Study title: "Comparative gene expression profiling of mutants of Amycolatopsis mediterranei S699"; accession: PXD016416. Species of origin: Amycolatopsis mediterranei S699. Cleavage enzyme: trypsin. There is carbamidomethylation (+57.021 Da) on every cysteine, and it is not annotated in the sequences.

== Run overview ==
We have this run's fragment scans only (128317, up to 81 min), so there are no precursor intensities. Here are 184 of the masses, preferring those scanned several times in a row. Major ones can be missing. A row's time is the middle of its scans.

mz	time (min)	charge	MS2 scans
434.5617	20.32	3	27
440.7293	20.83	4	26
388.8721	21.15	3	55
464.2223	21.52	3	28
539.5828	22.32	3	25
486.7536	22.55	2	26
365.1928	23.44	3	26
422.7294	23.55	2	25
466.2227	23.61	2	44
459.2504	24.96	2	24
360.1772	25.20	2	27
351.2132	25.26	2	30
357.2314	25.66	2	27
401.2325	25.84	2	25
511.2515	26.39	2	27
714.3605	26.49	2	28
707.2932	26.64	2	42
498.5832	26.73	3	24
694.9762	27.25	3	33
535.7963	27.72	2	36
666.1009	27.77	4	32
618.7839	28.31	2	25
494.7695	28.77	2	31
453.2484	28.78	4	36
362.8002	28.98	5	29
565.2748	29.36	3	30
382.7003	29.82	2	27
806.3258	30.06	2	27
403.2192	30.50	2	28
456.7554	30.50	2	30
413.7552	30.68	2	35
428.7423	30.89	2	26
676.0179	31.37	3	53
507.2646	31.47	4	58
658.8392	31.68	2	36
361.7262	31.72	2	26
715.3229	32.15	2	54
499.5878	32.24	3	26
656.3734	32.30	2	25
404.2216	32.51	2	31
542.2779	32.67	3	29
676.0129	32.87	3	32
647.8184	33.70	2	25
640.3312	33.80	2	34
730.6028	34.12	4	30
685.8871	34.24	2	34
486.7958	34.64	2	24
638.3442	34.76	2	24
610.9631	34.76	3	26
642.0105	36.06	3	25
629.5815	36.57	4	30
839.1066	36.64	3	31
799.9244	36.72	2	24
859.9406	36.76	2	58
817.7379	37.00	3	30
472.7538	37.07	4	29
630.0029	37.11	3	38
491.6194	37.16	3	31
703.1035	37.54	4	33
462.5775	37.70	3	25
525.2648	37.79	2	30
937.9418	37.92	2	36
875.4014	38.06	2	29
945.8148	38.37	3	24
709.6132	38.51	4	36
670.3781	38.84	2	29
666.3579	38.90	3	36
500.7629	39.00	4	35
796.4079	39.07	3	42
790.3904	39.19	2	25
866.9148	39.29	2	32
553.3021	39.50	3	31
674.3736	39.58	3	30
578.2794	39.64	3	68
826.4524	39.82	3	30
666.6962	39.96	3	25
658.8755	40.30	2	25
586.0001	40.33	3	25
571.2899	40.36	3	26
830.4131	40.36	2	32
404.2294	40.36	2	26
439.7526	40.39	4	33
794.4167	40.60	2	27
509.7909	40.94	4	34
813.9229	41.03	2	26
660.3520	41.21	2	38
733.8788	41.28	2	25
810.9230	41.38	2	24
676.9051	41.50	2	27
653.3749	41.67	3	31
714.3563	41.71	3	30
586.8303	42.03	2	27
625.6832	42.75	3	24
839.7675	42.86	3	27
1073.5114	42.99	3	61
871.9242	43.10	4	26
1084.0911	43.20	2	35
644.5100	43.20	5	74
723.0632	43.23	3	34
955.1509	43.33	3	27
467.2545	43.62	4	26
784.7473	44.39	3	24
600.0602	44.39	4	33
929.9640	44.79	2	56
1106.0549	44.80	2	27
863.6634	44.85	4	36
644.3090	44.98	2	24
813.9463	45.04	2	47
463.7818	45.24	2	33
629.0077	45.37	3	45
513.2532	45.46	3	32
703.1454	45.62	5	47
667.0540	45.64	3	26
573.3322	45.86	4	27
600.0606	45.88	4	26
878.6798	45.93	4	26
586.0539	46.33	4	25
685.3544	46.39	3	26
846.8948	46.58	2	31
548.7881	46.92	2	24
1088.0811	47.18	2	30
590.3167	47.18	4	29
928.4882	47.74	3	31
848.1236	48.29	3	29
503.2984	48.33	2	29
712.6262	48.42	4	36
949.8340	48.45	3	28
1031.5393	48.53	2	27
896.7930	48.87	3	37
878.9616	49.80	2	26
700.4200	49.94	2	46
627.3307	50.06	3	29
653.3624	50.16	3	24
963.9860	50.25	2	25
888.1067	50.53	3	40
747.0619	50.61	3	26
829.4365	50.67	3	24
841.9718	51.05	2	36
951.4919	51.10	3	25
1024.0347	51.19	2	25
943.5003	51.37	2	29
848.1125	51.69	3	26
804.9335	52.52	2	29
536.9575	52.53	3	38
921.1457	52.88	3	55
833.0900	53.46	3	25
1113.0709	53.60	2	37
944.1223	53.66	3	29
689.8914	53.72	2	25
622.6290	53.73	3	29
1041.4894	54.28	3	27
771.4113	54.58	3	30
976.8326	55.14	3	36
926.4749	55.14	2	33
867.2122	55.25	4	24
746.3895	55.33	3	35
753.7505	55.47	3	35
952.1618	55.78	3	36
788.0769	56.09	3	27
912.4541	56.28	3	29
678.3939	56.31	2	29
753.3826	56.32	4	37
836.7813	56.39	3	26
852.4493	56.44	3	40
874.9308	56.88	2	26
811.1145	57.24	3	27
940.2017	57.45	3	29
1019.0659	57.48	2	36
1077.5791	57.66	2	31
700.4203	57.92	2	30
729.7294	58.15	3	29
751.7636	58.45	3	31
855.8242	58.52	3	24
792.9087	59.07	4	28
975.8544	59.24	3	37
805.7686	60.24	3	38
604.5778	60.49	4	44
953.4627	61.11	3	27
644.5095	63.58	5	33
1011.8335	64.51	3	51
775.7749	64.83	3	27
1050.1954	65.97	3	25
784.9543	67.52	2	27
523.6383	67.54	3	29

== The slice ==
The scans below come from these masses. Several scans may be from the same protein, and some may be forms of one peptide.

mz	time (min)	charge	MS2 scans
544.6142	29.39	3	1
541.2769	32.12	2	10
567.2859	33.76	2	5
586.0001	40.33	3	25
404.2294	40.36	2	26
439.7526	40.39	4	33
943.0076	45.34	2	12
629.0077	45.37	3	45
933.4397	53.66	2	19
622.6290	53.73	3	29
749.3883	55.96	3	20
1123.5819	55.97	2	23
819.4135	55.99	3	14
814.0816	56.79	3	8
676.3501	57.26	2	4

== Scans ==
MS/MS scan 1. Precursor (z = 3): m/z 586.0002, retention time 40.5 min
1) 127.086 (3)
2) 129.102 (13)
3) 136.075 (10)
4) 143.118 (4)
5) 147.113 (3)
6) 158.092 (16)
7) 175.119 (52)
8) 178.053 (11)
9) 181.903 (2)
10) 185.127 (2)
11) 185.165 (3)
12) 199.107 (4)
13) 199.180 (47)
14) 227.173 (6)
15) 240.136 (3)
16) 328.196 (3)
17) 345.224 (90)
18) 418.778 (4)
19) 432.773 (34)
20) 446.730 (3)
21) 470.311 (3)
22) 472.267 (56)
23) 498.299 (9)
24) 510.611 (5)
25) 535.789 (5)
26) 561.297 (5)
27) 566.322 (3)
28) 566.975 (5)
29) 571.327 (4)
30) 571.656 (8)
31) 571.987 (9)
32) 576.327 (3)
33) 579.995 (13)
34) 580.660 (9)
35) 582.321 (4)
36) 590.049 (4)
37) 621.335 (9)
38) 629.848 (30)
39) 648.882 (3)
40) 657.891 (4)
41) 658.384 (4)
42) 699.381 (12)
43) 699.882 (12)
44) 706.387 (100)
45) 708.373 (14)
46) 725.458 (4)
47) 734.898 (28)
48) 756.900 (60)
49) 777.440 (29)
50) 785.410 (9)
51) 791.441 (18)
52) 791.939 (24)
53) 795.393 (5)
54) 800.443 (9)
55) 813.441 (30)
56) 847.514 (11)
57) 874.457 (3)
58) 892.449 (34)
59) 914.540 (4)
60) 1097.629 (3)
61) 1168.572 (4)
Peak annotations: y1-NH3 = 158.092; y1 = 175.119; a2 = 199.180; b2 = 227.173; y3-NH3 = 328.196; y3 = 345.224; b7++ = 432.773; y8++ = 446.730; a4 = 470.311; y12+++ = 472.267; b4 = 498.299; y13+++ = 510.611; y5 = 561.297; p-H2O+++ = 579.995; y11-NH3++ = 621.335; y11++ = 629.848; b11++ = 648.882; y12-NH3++ = 699.381; y12-NH3++ isotope = 699.882; b12++ = 706.387; y6 = 708.373; b13++ = 734.898; y13-NH3++ = 756.900; b14++ = 791.441; b14++ isotope = 791.939; y7 = 795.393; y14-NH3++ = 813.441; b7-NH3 = 847.514; y8 = 892.449
Top candidate: LIDRPLRPSFTDGLR (prob. 0.99)

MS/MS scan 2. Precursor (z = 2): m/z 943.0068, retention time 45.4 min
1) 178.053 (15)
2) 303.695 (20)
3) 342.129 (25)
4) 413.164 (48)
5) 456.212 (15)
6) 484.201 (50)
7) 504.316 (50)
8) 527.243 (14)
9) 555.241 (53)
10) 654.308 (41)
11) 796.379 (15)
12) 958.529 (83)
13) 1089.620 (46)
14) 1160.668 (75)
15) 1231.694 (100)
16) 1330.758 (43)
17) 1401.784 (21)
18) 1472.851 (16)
Peak annotations: internal-PDE = 342.129; b4 = 413.164; b5 = 484.201; y4 = 504.316; a6 = 527.243; b6 = 555.241; b7 = 654.308; b9 = 796.379; y10 = 1089.620; y11 = 1160.668; y12 = 1231.694; y13 = 1330.758; y14 = 1401.784; y15 = 1472.851
Top candidate: APDEAAVAAGLEASKPFIK (prob. 0.90)

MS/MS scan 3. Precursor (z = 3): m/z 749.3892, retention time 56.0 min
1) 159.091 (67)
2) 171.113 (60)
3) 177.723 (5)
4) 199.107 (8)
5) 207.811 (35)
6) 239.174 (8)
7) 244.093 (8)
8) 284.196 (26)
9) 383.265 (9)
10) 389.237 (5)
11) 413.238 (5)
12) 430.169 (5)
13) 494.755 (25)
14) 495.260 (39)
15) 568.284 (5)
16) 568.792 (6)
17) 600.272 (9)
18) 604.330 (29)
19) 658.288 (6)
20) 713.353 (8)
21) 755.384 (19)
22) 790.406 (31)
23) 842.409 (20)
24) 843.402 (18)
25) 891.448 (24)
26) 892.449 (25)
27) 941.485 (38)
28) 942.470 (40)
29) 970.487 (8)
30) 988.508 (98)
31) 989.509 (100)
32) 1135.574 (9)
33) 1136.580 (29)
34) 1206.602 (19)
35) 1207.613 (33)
Peak annotations: imm W = 159.091; b2 = 171.113; internal-PT = 199.107; internal-DQ = 244.093; b3 = 284.196; b4 = 383.265; y3 = 389.237; internal-ALVE = 413.238; internal-DQW = 430.169; y8++ = 494.755; y9++ = 568.284; internal-PTWSQ = 600.272; y5 = 604.330; b7 = 755.384; y6 = 790.406; y7 = 891.448; y7 isotope = 892.449; b8 = 941.485; y8-H2O = 970.487; y8 = 988.508; y8 isotope = 989.509; y9 = 1135.574; y10 = 1206.602
Top candidate: VALVEDQWVAFPTWSQLEK (prob. 0.99)

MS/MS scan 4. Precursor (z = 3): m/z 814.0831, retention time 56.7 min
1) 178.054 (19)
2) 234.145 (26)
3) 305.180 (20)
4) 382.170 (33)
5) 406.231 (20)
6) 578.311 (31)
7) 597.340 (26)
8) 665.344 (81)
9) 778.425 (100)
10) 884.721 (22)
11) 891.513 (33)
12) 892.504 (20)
Peak annotations: y2 = 234.145; y3 = 305.180; b5-NH3 = 382.170; y4 = 406.231; y6 = 578.311; b7 = 597.340; y7 = 665.344; y8 = 778.425; y9 = 891.513
Top candidate: QAAGAVVAYLDEETMLLSATTASK (prob. 0.90)

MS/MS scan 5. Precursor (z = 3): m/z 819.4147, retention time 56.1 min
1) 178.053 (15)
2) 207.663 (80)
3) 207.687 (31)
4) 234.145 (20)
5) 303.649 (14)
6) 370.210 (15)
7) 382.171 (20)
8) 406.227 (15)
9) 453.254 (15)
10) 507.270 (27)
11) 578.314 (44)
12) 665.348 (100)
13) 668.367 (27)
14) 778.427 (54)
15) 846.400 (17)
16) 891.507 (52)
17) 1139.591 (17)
Against scan 4, the neutral mass is about 15.99 Da heavier. Shared peaks include scan 4's y2, y4, y6, y7, y8 and y9.
Peak annotations: y2 = 234.145; b5-NH3 = 382.171; y4 = 406.227; y5 = 507.270; y6 = 578.314; y7 = 665.348; b8 = 668.367; y8 = 778.427; y9 = 891.507; y11 = 1139.591
Top candidate: QAAGAVVAYLDEETM(ox)LLSATTASK (prob. 0.90)

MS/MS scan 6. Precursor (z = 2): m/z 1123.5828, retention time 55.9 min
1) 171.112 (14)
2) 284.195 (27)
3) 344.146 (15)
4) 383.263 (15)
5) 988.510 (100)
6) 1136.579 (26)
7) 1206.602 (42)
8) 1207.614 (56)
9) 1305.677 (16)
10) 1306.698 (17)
The same neutral mass as scan 3, in a different charge state and at about the same time. Recurring here: that scan's b2, b3, b4, y8 and y10.
Peak annotations: b2 = 171.112; b3 = 284.195; internal-VED = 344.146; b4 = 383.263; y8 = 988.510; y10 = 1206.602; y10 isotope = 1207.614; y11 = 1305.677
Top candidate: VALVEDQWVAFPTWSQLEK (prob. 0.90)

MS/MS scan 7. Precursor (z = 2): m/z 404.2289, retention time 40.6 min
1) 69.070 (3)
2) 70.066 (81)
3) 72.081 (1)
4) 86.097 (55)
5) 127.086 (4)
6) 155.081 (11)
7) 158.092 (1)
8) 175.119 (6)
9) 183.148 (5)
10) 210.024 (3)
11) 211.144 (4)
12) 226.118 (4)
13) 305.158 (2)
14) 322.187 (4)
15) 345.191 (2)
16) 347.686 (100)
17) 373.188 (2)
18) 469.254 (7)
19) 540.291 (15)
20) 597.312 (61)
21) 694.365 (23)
Peak annotations: imm P = 70.066; imm L/I = 86.097; internal-PG-CO = 127.086; internal-PG = 155.081; y1-NH3 = 158.092; y1 = 175.119; a2 = 183.148; b2 = 211.144; internal-PGA = 226.118; y2-NH3 = 305.158; y2 = 322.187; y6++ = 347.686; internal-PGAF = 373.188; y3 = 469.254; y4 = 540.291; y5 = 597.312; y6 = 694.365
Top candidate: IPGAFFR (prob. 0.99)

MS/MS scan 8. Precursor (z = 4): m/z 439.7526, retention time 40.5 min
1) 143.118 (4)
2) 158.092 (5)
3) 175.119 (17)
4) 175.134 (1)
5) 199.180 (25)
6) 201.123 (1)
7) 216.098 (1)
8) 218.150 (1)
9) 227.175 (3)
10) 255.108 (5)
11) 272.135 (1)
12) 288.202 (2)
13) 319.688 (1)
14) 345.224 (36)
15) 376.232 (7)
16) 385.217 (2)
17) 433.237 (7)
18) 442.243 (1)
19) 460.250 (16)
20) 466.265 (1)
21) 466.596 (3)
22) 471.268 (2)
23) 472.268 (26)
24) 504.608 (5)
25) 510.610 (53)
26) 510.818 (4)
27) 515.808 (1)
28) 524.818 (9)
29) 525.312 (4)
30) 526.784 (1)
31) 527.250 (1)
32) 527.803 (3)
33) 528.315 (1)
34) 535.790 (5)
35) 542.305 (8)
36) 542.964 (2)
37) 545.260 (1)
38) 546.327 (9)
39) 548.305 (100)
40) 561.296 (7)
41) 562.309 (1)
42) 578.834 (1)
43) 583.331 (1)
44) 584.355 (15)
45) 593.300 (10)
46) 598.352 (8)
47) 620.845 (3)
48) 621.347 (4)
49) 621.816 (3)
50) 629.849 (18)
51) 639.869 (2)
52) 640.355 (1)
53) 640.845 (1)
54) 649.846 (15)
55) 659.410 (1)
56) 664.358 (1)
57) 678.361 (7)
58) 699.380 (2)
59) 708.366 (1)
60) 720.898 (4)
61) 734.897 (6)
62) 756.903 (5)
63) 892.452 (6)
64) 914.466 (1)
The same neutral mass as scan 1, in a different charge state and at about the same time. The peaks in common include scan 1's y1, y3, y5, y6, y8, y11++, y12+++ and y13+++.
Peak annotations: y1-NH3 = 158.092; y1 = 175.119; a2 = 199.180; b2 = 227.175; internal-DR = 272.135; y2 = 288.202; y3 = 345.224; internal-IDR = 385.217; y4-H2O = 442.243; y4 = 460.250; y12+++ = 472.268; y13+++ = 510.610; b9-H2O++ = 515.808; b9++ = 524.818; y14+++ = 548.305; y5 = 561.296; b10++ = 598.352; y11-H2O++ = 620.845; y11-H2O++ isotope = 621.347; y11++ = 629.849; b11-H2O++ = 639.869; b11-NH3++ = 640.355; y12-NH3++ = 699.380; y6 = 708.366; b13++ = 734.897; y13-NH3++ = 756.903; y8 = 892.452
Top candidate: LIDRPLRPSFTDGLR (prob. 0.99)
Looks chimeric with: SQTVEIIISQAK (3+), giving b2 = 216.098; y2 = 218.150; y4 = 433.237; b5 = 545.260; y5 = 546.327; y6 = 659.410

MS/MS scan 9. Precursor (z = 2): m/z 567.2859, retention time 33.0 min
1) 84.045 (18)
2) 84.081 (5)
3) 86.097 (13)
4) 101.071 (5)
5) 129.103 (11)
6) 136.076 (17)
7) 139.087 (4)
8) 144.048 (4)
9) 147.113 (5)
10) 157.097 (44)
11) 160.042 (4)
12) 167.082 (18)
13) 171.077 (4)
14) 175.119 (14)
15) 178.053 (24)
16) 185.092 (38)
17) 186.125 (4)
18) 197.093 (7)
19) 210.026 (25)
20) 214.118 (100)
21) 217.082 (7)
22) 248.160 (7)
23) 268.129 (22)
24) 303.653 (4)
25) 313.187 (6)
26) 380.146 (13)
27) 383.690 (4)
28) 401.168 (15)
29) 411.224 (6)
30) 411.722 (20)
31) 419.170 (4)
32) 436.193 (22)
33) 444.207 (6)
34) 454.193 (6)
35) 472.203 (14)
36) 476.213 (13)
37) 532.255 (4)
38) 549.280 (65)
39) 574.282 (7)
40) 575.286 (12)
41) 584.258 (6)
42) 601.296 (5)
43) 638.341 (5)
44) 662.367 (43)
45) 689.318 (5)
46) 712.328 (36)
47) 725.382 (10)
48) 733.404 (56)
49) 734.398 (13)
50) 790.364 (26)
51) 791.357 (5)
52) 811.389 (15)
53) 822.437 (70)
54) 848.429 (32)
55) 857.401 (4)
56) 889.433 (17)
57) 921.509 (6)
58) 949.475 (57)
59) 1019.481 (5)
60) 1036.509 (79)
Peak annotations: imm L/I = 86.097; a2 = 157.097; b2-H2O = 167.082; y1 = 175.119; b2 = 185.092; internal-TD = 217.082; b3-H2O = 268.129; b4 = 401.168; y3-NH3 = 419.170; y3 = 436.193; a5 = 444.207; b5-H2O = 454.193; b5 = 472.203; y4-NH3 = 532.255; y4 = 549.280; y5 = 662.367; y6 = 733.404; y7 = 848.429; y8 = 949.475; y9-NH3 = 1019.481; y9 = 1036.509
Top candidate: PSTDAILTCR (prob. 0.99)

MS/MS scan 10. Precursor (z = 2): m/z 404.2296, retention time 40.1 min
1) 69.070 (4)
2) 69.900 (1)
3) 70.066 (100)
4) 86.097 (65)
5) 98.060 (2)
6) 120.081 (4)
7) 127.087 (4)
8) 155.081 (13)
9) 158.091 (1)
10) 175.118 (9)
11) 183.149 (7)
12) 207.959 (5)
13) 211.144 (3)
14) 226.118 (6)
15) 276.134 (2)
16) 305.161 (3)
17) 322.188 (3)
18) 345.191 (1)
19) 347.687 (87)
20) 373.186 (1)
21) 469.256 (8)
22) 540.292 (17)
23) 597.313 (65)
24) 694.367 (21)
Same precursor as scan 7 and at about the same time. The peaks in common include that scan's b2, y1, y2, y3, y4, y5, y6 and y6++.
Peak annotations: imm P = 70.066; imm L/I = 86.097; imm F = 120.081; internal-PG-CO = 127.087; internal-PG = 155.081; y1-NH3 = 158.091; y1 = 175.118; a2 = 183.149; b2 = 211.144; internal-PGA = 226.118; internal-GAF = 276.134; y2-NH3 = 305.161; y2 = 322.188; y6++ = 347.687; internal-PGAF = 373.186; y3 = 469.256; y4 = 540.292; y5 = 597.313; y6 = 694.367
Top candidate: IPGAFFR (prob. 0.99)

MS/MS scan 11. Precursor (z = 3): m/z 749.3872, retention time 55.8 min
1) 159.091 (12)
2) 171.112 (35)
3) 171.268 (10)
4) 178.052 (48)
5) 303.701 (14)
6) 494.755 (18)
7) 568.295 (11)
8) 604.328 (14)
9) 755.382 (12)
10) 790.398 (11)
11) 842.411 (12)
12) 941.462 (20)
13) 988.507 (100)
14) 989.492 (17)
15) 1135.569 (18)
The same precursor as scan 3 and at about the same time. Shared peaks include that scan's b2, b7, y5, y6, y8, y8++, y9 and y9++.
Peak annotations: imm W = 159.091; b2 = 171.112; y8++ = 494.755; y9++ = 568.295; y5 = 604.328; b7 = 755.382; y6 = 790.398; b8 = 941.462; y8 = 988.507; y9 = 1135.569
Top candidate: VALVEDQWVAFPTWSQLEK (prob. 0.90)

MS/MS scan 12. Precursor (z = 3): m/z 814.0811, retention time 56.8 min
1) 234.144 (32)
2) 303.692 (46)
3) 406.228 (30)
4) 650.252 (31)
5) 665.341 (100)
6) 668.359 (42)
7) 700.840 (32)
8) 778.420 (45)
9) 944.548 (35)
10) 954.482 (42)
Same precursor as scan 4 and at about the same time. The peaks in common include that scan's y2, y4, y7 and y8.
Peak annotations: y2 = 234.144; y4 = 406.228; y7 = 665.341; y8 = 778.420
Top candidate: QAAGAVVAYLDEETMLLSATTASK (prob. 0.60)

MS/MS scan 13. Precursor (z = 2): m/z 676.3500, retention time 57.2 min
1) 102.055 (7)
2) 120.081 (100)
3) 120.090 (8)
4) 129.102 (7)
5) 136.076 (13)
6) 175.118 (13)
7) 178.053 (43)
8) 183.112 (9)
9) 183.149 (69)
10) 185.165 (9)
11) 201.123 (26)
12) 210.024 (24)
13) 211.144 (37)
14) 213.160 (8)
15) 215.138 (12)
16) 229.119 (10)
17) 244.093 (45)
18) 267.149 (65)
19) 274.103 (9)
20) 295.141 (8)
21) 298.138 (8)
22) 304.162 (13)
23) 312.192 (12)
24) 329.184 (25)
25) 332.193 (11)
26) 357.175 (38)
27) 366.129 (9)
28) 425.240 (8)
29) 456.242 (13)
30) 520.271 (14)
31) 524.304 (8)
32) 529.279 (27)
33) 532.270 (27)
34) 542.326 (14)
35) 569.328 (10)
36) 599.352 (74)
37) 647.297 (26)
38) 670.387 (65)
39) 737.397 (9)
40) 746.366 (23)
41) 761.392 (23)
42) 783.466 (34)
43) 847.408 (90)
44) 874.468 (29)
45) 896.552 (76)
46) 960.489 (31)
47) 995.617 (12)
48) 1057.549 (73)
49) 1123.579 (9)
Peak annotations: imm E = 102.055; imm F = 120.081; y1 = 175.118; a2 = 267.149; b2 = 295.141; y2 = 304.162; internal-PLT = 312.192; y9-H2O++ = 520.271; y9++ = 529.279; y4 = 532.270; y5 = 647.297; y6 = 746.366; y7 = 847.408; y8 = 960.489; y9 = 1057.549
Top candidate: FFPLTVDVEER (prob. 0.99)

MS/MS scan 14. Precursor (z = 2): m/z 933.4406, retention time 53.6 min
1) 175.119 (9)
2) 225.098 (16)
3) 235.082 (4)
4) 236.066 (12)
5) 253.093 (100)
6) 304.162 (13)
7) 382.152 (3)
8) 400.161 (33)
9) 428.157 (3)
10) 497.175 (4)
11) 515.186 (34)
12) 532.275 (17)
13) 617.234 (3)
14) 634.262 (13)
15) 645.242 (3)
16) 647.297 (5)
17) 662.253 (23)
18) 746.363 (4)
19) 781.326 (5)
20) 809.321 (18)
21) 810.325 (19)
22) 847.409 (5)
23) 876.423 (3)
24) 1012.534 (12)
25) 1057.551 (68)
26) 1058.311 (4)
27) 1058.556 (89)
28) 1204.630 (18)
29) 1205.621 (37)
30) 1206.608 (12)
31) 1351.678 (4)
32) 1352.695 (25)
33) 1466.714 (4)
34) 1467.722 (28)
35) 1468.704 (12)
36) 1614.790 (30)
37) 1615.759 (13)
Relative to scan 13, this peptide measures about 514.18 Da heavier. The peaks in common include that scan's y1, y2, y4, y5, y6, y7 and y9. Moved by the same mass: that scan's b2 to 809.321 (b6 here).
Peak annotations: y1 = 175.119; a2 = 225.098; b2-H2O = 235.082; b2 = 253.093; y2 = 304.162; b3-H2O = 382.152; b3 = 400.161; b4-H2O = 497.175; b4 = 515.186; y4 = 532.275; a5 = 634.262; y5 = 647.297; b5 = 662.253; y6 = 746.363; a6 = 781.326; b6 = 809.321; y7 = 847.409; y9 = 1057.551; y9 isotope = 1058.556; y10 = 1204.630; y11 = 1351.678; y12 = 1466.714
Top candidate: DHFDFFPLTVDVEER (prob. 0.99)

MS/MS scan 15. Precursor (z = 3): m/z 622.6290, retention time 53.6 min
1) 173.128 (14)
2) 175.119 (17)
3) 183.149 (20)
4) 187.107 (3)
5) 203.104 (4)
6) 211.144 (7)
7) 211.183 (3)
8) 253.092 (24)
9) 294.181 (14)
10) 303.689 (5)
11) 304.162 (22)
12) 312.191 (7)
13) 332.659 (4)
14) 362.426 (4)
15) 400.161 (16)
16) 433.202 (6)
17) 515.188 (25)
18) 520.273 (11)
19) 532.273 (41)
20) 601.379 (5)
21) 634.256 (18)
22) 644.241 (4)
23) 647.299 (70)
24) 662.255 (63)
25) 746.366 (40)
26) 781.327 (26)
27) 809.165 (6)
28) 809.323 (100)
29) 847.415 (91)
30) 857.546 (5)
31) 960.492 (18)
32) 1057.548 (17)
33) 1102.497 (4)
Same neutral mass as scan 14, in a different charge state and at about the same time. Shared peaks include that scan's b6, y1, y2, y4, y5, y6, y7 and y9.
Peak annotations: y1 = 175.119; internal-PL-CO = 183.149; internal-PL = 211.144; b2 = 253.092; internal-PLT-H2O = 294.181; y2 = 304.162; internal-PLT = 312.191; b3 = 400.161; y3 = 433.202; b4 = 515.188; y9-H2O++ = 520.273; y4 = 532.273; a5 = 634.256; b5-H2O = 644.241; y5 = 647.299; b5 = 662.255; y6 = 746.366; a6 = 781.327; b6 = 809.323; y7 = 847.415; y8 = 960.492; y9 = 1057.548; b9-H2O = 1102.497
Top candidate: DHFDFFPLTVDVEER (prob. 0.99)

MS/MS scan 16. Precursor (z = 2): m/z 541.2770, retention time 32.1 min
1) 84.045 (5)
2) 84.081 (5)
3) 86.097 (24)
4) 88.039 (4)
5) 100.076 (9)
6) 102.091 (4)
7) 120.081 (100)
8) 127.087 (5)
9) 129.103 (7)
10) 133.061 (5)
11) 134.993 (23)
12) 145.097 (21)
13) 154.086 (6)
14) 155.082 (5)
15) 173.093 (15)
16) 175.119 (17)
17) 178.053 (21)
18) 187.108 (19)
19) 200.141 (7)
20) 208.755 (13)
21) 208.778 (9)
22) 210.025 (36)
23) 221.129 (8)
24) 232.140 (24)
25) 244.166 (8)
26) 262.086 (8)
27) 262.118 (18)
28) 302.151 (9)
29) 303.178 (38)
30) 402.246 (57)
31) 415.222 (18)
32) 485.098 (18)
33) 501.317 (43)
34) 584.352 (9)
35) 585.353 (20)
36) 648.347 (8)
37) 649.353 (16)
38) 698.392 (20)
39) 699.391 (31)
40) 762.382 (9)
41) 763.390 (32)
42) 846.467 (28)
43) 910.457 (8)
Peak annotations: imm F = 120.081; a2 = 145.097; b2-H2O = 155.082; b2 = 173.093; y1 = 175.119; y2 = 232.140; internal-NM(ox) = 262.086; internal-FN = 262.118; b3-H2O = 302.151; y3 = 303.178; y4 = 402.246; y5 = 501.317; y6-CH4SO = 584.352; y6 = 648.347; y7-CH4SO = 698.392; y7 = 762.382
Top candidate: ATFNM(ox)VVAGR (prob. 0.99)

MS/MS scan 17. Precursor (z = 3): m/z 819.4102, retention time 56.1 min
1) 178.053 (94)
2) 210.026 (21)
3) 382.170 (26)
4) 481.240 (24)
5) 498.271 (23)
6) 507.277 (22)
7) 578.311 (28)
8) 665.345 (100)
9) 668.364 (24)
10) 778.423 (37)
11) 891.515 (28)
Same precursor as scan 5 and at about the same time. Recurring here: scan 5's b8, y5, y6, y7, y8 and y9.
Peak annotations: b5-NH3 = 382.170; b6-NH3 = 481.240; b6 = 498.271; y5 = 507.277; y6 = 578.311; y7 = 665.345; b8 = 668.364; y8 = 778.423; y9 = 891.515
Top candidate: QAAGAVVAYLDEETM(ox)LLSATTASK (prob. 0.90)

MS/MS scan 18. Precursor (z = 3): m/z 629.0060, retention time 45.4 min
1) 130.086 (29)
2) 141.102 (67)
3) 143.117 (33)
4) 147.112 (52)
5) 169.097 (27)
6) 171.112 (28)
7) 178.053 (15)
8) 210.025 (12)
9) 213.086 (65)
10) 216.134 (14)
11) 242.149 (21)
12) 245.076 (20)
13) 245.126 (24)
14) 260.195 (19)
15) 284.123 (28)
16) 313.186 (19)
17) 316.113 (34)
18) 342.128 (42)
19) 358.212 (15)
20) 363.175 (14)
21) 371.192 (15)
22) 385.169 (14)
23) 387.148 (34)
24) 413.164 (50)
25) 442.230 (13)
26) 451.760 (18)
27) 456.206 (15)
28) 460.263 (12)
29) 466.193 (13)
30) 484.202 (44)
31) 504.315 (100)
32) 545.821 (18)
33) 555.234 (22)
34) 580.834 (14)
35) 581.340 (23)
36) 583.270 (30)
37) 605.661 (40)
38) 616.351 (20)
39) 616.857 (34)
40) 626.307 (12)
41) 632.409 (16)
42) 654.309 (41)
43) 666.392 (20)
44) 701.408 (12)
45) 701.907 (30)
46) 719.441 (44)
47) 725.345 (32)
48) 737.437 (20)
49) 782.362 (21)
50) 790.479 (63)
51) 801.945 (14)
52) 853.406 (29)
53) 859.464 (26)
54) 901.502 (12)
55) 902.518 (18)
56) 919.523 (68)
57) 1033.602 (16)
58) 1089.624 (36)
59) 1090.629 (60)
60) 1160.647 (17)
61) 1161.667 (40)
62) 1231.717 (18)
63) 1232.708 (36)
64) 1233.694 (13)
The same neutral mass as scan 2, at another charge and at about the same time. Shared peaks include that scan's b4, b5, b6, b7, y4, y10, y11 and y12.
Peak annotations: y1-NH3 = 130.086; a2 = 141.102; internal-AV-CO = 143.117; y1 = 147.112; b2 = 169.097; internal-AV = 171.112; internal-PD = 213.086; internal-SK = 216.134; internal-AAV = 242.149; internal-DE = 245.076; internal-PF = 245.126; y2 = 260.195; b3 = 284.123; internal-SKP = 313.186; internal-DEA = 316.113; internal-PDE = 342.128; internal-PFI = 358.212; internal-EAAV = 371.192; a4 = 385.169; internal-DEAA = 387.148; b4 = 413.164; a5 = 456.206; y8++ = 460.263; b5-H2O = 466.193; b5 = 484.202; y4 = 504.315; b6 = 555.234; y11++ = 580.834; internal-PDEAAV = 583.270; y12++ = 616.351; a7 = 626.307; y5 = 632.409; b7 = 654.309; y14++ = 701.408; y6 = 719.441; b8 = 725.345; y7 = 790.479; b10 = 853.406; y8-H2O = 901.502; y8 = 919.523; y10 = 1089.624; y11 = 1160.647; y12 = 1231.717
Top candidate: APDEAAVAAGLEASKPFIK (prob. 0.98)

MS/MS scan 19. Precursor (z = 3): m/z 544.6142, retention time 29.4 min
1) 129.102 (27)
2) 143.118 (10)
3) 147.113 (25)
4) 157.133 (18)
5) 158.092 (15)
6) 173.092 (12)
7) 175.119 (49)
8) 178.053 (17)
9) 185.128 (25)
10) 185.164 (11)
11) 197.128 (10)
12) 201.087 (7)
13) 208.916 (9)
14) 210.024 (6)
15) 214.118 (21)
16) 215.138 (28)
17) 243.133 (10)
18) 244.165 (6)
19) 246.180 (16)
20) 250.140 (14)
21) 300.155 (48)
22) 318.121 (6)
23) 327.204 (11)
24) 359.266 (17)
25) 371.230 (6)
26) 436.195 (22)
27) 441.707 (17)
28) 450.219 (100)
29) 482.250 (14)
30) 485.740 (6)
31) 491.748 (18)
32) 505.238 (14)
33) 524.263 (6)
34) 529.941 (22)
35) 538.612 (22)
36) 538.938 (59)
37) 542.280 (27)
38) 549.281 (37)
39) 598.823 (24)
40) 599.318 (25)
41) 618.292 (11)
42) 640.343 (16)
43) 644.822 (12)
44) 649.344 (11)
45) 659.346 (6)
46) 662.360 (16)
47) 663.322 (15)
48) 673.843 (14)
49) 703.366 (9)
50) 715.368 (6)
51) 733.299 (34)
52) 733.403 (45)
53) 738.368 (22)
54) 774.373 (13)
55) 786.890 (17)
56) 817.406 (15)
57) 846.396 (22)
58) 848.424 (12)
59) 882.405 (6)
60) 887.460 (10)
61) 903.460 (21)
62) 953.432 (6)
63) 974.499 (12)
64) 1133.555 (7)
Compared with scan 9, this peptide measures about 498.26 Da heavier. The peaks in common include that scan's y1, y3, y4, y5, y6 and y7.
Peak annotations: internal-AI-CO = 157.133; y1-NH3 = 158.092; y1 = 175.119; internal-AI = 185.128; internal-LT-H2O = 197.128; internal-LT = 215.138; b4++ = 250.140; internal-DAI = 300.155; y2-NH3 = 318.121; y3 = 436.195; b8-NH3++ = 441.707; b8++ = 450.219; b4-NH3 = 482.250; b9++ = 485.740; p-H2O+++ = 538.612; p-NH3+++ = 538.938; b10++ = 542.280; y4 = 549.281; b11++ = 598.823; b12-H2O++ = 640.343; b12++ = 649.344; y5 = 662.360; y12++ = 673.843; y6 = 733.403; y13++ = 738.368; y7 = 848.424; b8-NH3 = 882.405; b9-NH3 = 953.432; y10 = 1133.555
Top candidate: REGRPSTDAILTCR (prob. 0.99)

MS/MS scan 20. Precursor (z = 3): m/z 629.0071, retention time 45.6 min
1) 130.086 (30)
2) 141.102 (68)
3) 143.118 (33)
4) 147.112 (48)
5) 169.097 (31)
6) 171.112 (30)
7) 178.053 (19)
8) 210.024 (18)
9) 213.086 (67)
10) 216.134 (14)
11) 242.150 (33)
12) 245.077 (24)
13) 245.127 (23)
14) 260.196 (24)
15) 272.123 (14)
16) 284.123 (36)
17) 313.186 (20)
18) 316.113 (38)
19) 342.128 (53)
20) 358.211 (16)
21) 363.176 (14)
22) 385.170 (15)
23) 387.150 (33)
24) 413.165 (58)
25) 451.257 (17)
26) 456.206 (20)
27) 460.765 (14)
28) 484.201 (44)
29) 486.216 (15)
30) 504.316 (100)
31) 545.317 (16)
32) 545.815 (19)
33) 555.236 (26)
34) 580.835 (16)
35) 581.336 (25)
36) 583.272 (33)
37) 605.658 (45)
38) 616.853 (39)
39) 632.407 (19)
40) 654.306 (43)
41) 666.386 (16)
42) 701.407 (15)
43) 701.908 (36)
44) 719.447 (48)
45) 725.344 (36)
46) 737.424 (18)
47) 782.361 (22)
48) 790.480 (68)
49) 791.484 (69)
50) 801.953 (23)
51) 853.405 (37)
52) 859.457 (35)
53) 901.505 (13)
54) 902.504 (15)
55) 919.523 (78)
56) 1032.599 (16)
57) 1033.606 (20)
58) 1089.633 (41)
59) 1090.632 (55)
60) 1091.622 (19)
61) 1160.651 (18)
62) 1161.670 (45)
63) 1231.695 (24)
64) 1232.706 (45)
Same neutral mass as scan 2, at another charge and at about the same time. The peaks in common include that scan's b4, b5, b6, b7, y4, y10, y11 and y12.
Peak annotations: y1-NH3 = 130.086; a2 = 141.102; internal-AV-CO = 143.118; y1 = 147.112; b2 = 169.097; internal-AV = 171.112; internal-PD = 213.086; internal-SK = 216.134; internal-AAV = 242.150; internal-DE = 245.077; internal-PF = 245.127; y2 = 260.196; internal-EAA = 272.123; b3 = 284.123; internal-SKP = 313.186; internal-DEA = 316.113; internal-PDE = 342.128; internal-PFI = 358.211; a4 = 385.170; internal-DEAA = 387.150; b4 = 413.165; y8-H2O++ = 451.257; a5 = 456.206; b5 = 484.201; y4 = 504.316; y10++ = 545.317; y10++ isotope = 545.815; b6 = 555.236; y11++ = 580.835; internal-PDEAAV = 583.272; y5 = 632.407; b7 = 654.306; y14++ = 701.407; y6 = 719.447; b8 = 725.344; y7 = 790.480; y7 isotope = 791.484; b10 = 853.405; y8-H2O = 901.505; y8-NH3 = 902.504; y8 = 919.523; y9 = 1032.599; y9 isotope = 1033.606; y10 = 1089.633; y10 isotope = 1090.632; y11 = 1160.651; y12 = 1231.695
Top candidate: APDEAAVAAGLEASKPFIK (prob. 0.90) / PADEAAVAAGLEASKPFIK (prob. 0.05)
These differ by one swap of neighbours.

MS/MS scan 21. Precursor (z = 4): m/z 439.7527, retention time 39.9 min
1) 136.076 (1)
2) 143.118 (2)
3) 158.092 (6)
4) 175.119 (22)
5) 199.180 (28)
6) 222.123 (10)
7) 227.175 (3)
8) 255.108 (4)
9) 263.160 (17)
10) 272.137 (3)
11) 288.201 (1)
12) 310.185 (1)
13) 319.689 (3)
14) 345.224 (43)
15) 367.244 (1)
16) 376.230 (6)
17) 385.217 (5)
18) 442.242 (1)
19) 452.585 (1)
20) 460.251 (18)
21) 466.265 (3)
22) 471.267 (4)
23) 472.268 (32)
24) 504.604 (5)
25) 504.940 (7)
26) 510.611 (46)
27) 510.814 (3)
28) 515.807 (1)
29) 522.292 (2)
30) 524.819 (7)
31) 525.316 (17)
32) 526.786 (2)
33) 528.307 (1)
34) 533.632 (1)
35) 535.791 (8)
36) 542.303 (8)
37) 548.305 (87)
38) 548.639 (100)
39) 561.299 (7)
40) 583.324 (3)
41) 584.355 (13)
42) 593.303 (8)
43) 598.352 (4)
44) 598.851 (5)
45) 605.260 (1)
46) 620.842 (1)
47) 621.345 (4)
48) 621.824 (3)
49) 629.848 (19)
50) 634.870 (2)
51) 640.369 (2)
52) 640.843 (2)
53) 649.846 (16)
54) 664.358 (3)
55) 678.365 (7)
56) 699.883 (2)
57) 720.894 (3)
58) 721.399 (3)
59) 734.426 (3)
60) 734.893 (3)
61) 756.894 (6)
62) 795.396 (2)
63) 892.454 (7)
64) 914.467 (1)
Same precursor as scan 8. Shared peaks include scan 8's y3, y4, y5, y8, y11++, y12+++, y13+++ and y14+++.
Peak annotations: y1-NH3 = 158.092; y1 = 175.119; a2 = 199.180; b2 = 227.175; internal-DR = 272.137; y2 = 288.201; y3 = 345.224; internal-RPL = 367.244; internal-IDR = 385.217; y4-H2O = 442.242; y4 = 460.251; y12+++ = 472.268; y13+++ = 510.611; b9-H2O++ = 515.807; b9++ = 524.819; y14+++ = 548.305; y14+++ isotope = 548.639; y5 = 561.299; b10++ = 598.352; b10++ isotope = 598.851; internal-PSFTDG = 605.260; y11-H2O++ = 620.842; y11++ = 629.848; b13++ = 734.893; y13-NH3++ = 756.894; y7 = 795.396; y8 = 892.454
Top candidate: LIDRPLRPSFTDGLR (prob. 0.99)

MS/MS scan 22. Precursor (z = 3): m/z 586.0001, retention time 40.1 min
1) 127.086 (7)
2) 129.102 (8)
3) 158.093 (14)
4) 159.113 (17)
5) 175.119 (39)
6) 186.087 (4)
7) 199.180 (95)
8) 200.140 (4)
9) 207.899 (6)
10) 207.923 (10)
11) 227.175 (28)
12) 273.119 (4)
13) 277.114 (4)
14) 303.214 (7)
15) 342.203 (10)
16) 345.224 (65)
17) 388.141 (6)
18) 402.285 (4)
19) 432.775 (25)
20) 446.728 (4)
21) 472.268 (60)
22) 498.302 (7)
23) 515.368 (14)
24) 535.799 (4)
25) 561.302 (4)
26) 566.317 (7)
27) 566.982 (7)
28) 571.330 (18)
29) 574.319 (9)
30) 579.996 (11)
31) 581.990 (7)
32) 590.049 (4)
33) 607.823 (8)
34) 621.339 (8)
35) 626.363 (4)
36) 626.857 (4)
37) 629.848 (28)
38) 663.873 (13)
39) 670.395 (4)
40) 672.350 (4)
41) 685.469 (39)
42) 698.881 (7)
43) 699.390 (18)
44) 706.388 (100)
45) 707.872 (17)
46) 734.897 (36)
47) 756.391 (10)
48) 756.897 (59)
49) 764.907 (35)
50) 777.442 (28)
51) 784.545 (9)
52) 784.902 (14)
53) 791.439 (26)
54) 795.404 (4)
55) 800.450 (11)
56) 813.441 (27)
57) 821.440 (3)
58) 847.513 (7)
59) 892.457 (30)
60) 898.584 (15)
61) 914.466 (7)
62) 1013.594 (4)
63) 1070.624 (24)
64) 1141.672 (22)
The same precursor as scan 1 and at about the same time. Recurring here: scan 1's y1, y3, y5, y7, y8, y8++, y11++ and y12+++.
Peak annotations: y1-NH3 = 158.093; y1 = 175.119; a2 = 199.180; b2 = 227.175; b3 = 342.203; y3 = 345.224; b7++ = 432.775; y8++ = 446.728; y12+++ = 472.268; b4 = 498.302; y5 = 561.302; p-H2O+++ = 579.996; y11-NH3++ = 621.339; y11++ = 629.848; y12-NH3++ = 699.390; b12++ = 706.388; b13++ = 734.897; y13-NH3++ = 756.897; b14++ = 791.439; y7 = 795.404; y14-NH3++ = 813.441; b7-NH3 = 847.513; y8 = 892.457
Top candidate: LIDRPLRPSFTDGLR (prob. 0.99)

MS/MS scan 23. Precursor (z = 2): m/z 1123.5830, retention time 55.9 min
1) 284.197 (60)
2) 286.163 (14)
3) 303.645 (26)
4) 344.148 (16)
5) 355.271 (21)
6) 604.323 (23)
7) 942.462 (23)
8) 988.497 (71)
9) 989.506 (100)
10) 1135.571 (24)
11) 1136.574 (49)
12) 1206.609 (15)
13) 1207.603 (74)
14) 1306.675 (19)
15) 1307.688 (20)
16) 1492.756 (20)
The same precursor as scan 6 and at about the same time. The peaks in common include that scan's b3, y8 and y10.
Peak annotations: b3 = 284.197; y5 = 604.323; y8 = 988.497; y9 = 1135.571; y10 = 1206.609
Top candidate: VALVEDQWVAFPTWSQLEK (prob. 0.90)

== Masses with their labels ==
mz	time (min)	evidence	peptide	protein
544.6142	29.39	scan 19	REGRPSTDAILTCR	pnp
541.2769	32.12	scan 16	ATFNM(ox)VVAGR	pnp
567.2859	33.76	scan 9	PSTDAILTCR	pnp
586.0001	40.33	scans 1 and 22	LIDRPLRPSFTDGLR	pnp
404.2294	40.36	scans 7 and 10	IPGAFFR	pnp
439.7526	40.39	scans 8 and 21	LIDRPLRPSFTDGLR	pnp
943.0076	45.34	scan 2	APDEAAVAAGLEASKPFIK	pnp
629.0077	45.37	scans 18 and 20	APDEAAVAAGLEASKPFIK	pnp
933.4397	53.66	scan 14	DHFDFFPLTVDVEER	pnp
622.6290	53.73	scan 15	DHFDFFPLTVDVEER	pnp
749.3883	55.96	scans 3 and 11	VALVEDQWVAFPTWSQLEK	pnp
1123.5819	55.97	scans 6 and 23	VALVEDQWVAFPTWSQLEK	pnp
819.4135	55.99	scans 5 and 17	QAAGAVVAYLDEETM(ox)LLSATTASK	pnp
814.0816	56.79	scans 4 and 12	QAAGAVVAYLDEETMLLSATTASK	pnp
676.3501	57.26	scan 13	FFPLTVDVEER	pnp

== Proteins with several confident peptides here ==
- Scans 1, 2, 3, 4, 5, 6, 7, 8, 9, 10, 11, 13, 14, 15, 16, 17, 18, 19, 20, 21, 22 and 23: 10 peptides of Polyribonucleotide nucleotidyltransferase (pnp, A0A9R0UBP2). These scans cover residues 36-59, 63-77, 84-119, 165-193 and 222-240 of its 753 residues. Scan 12 may belong here too.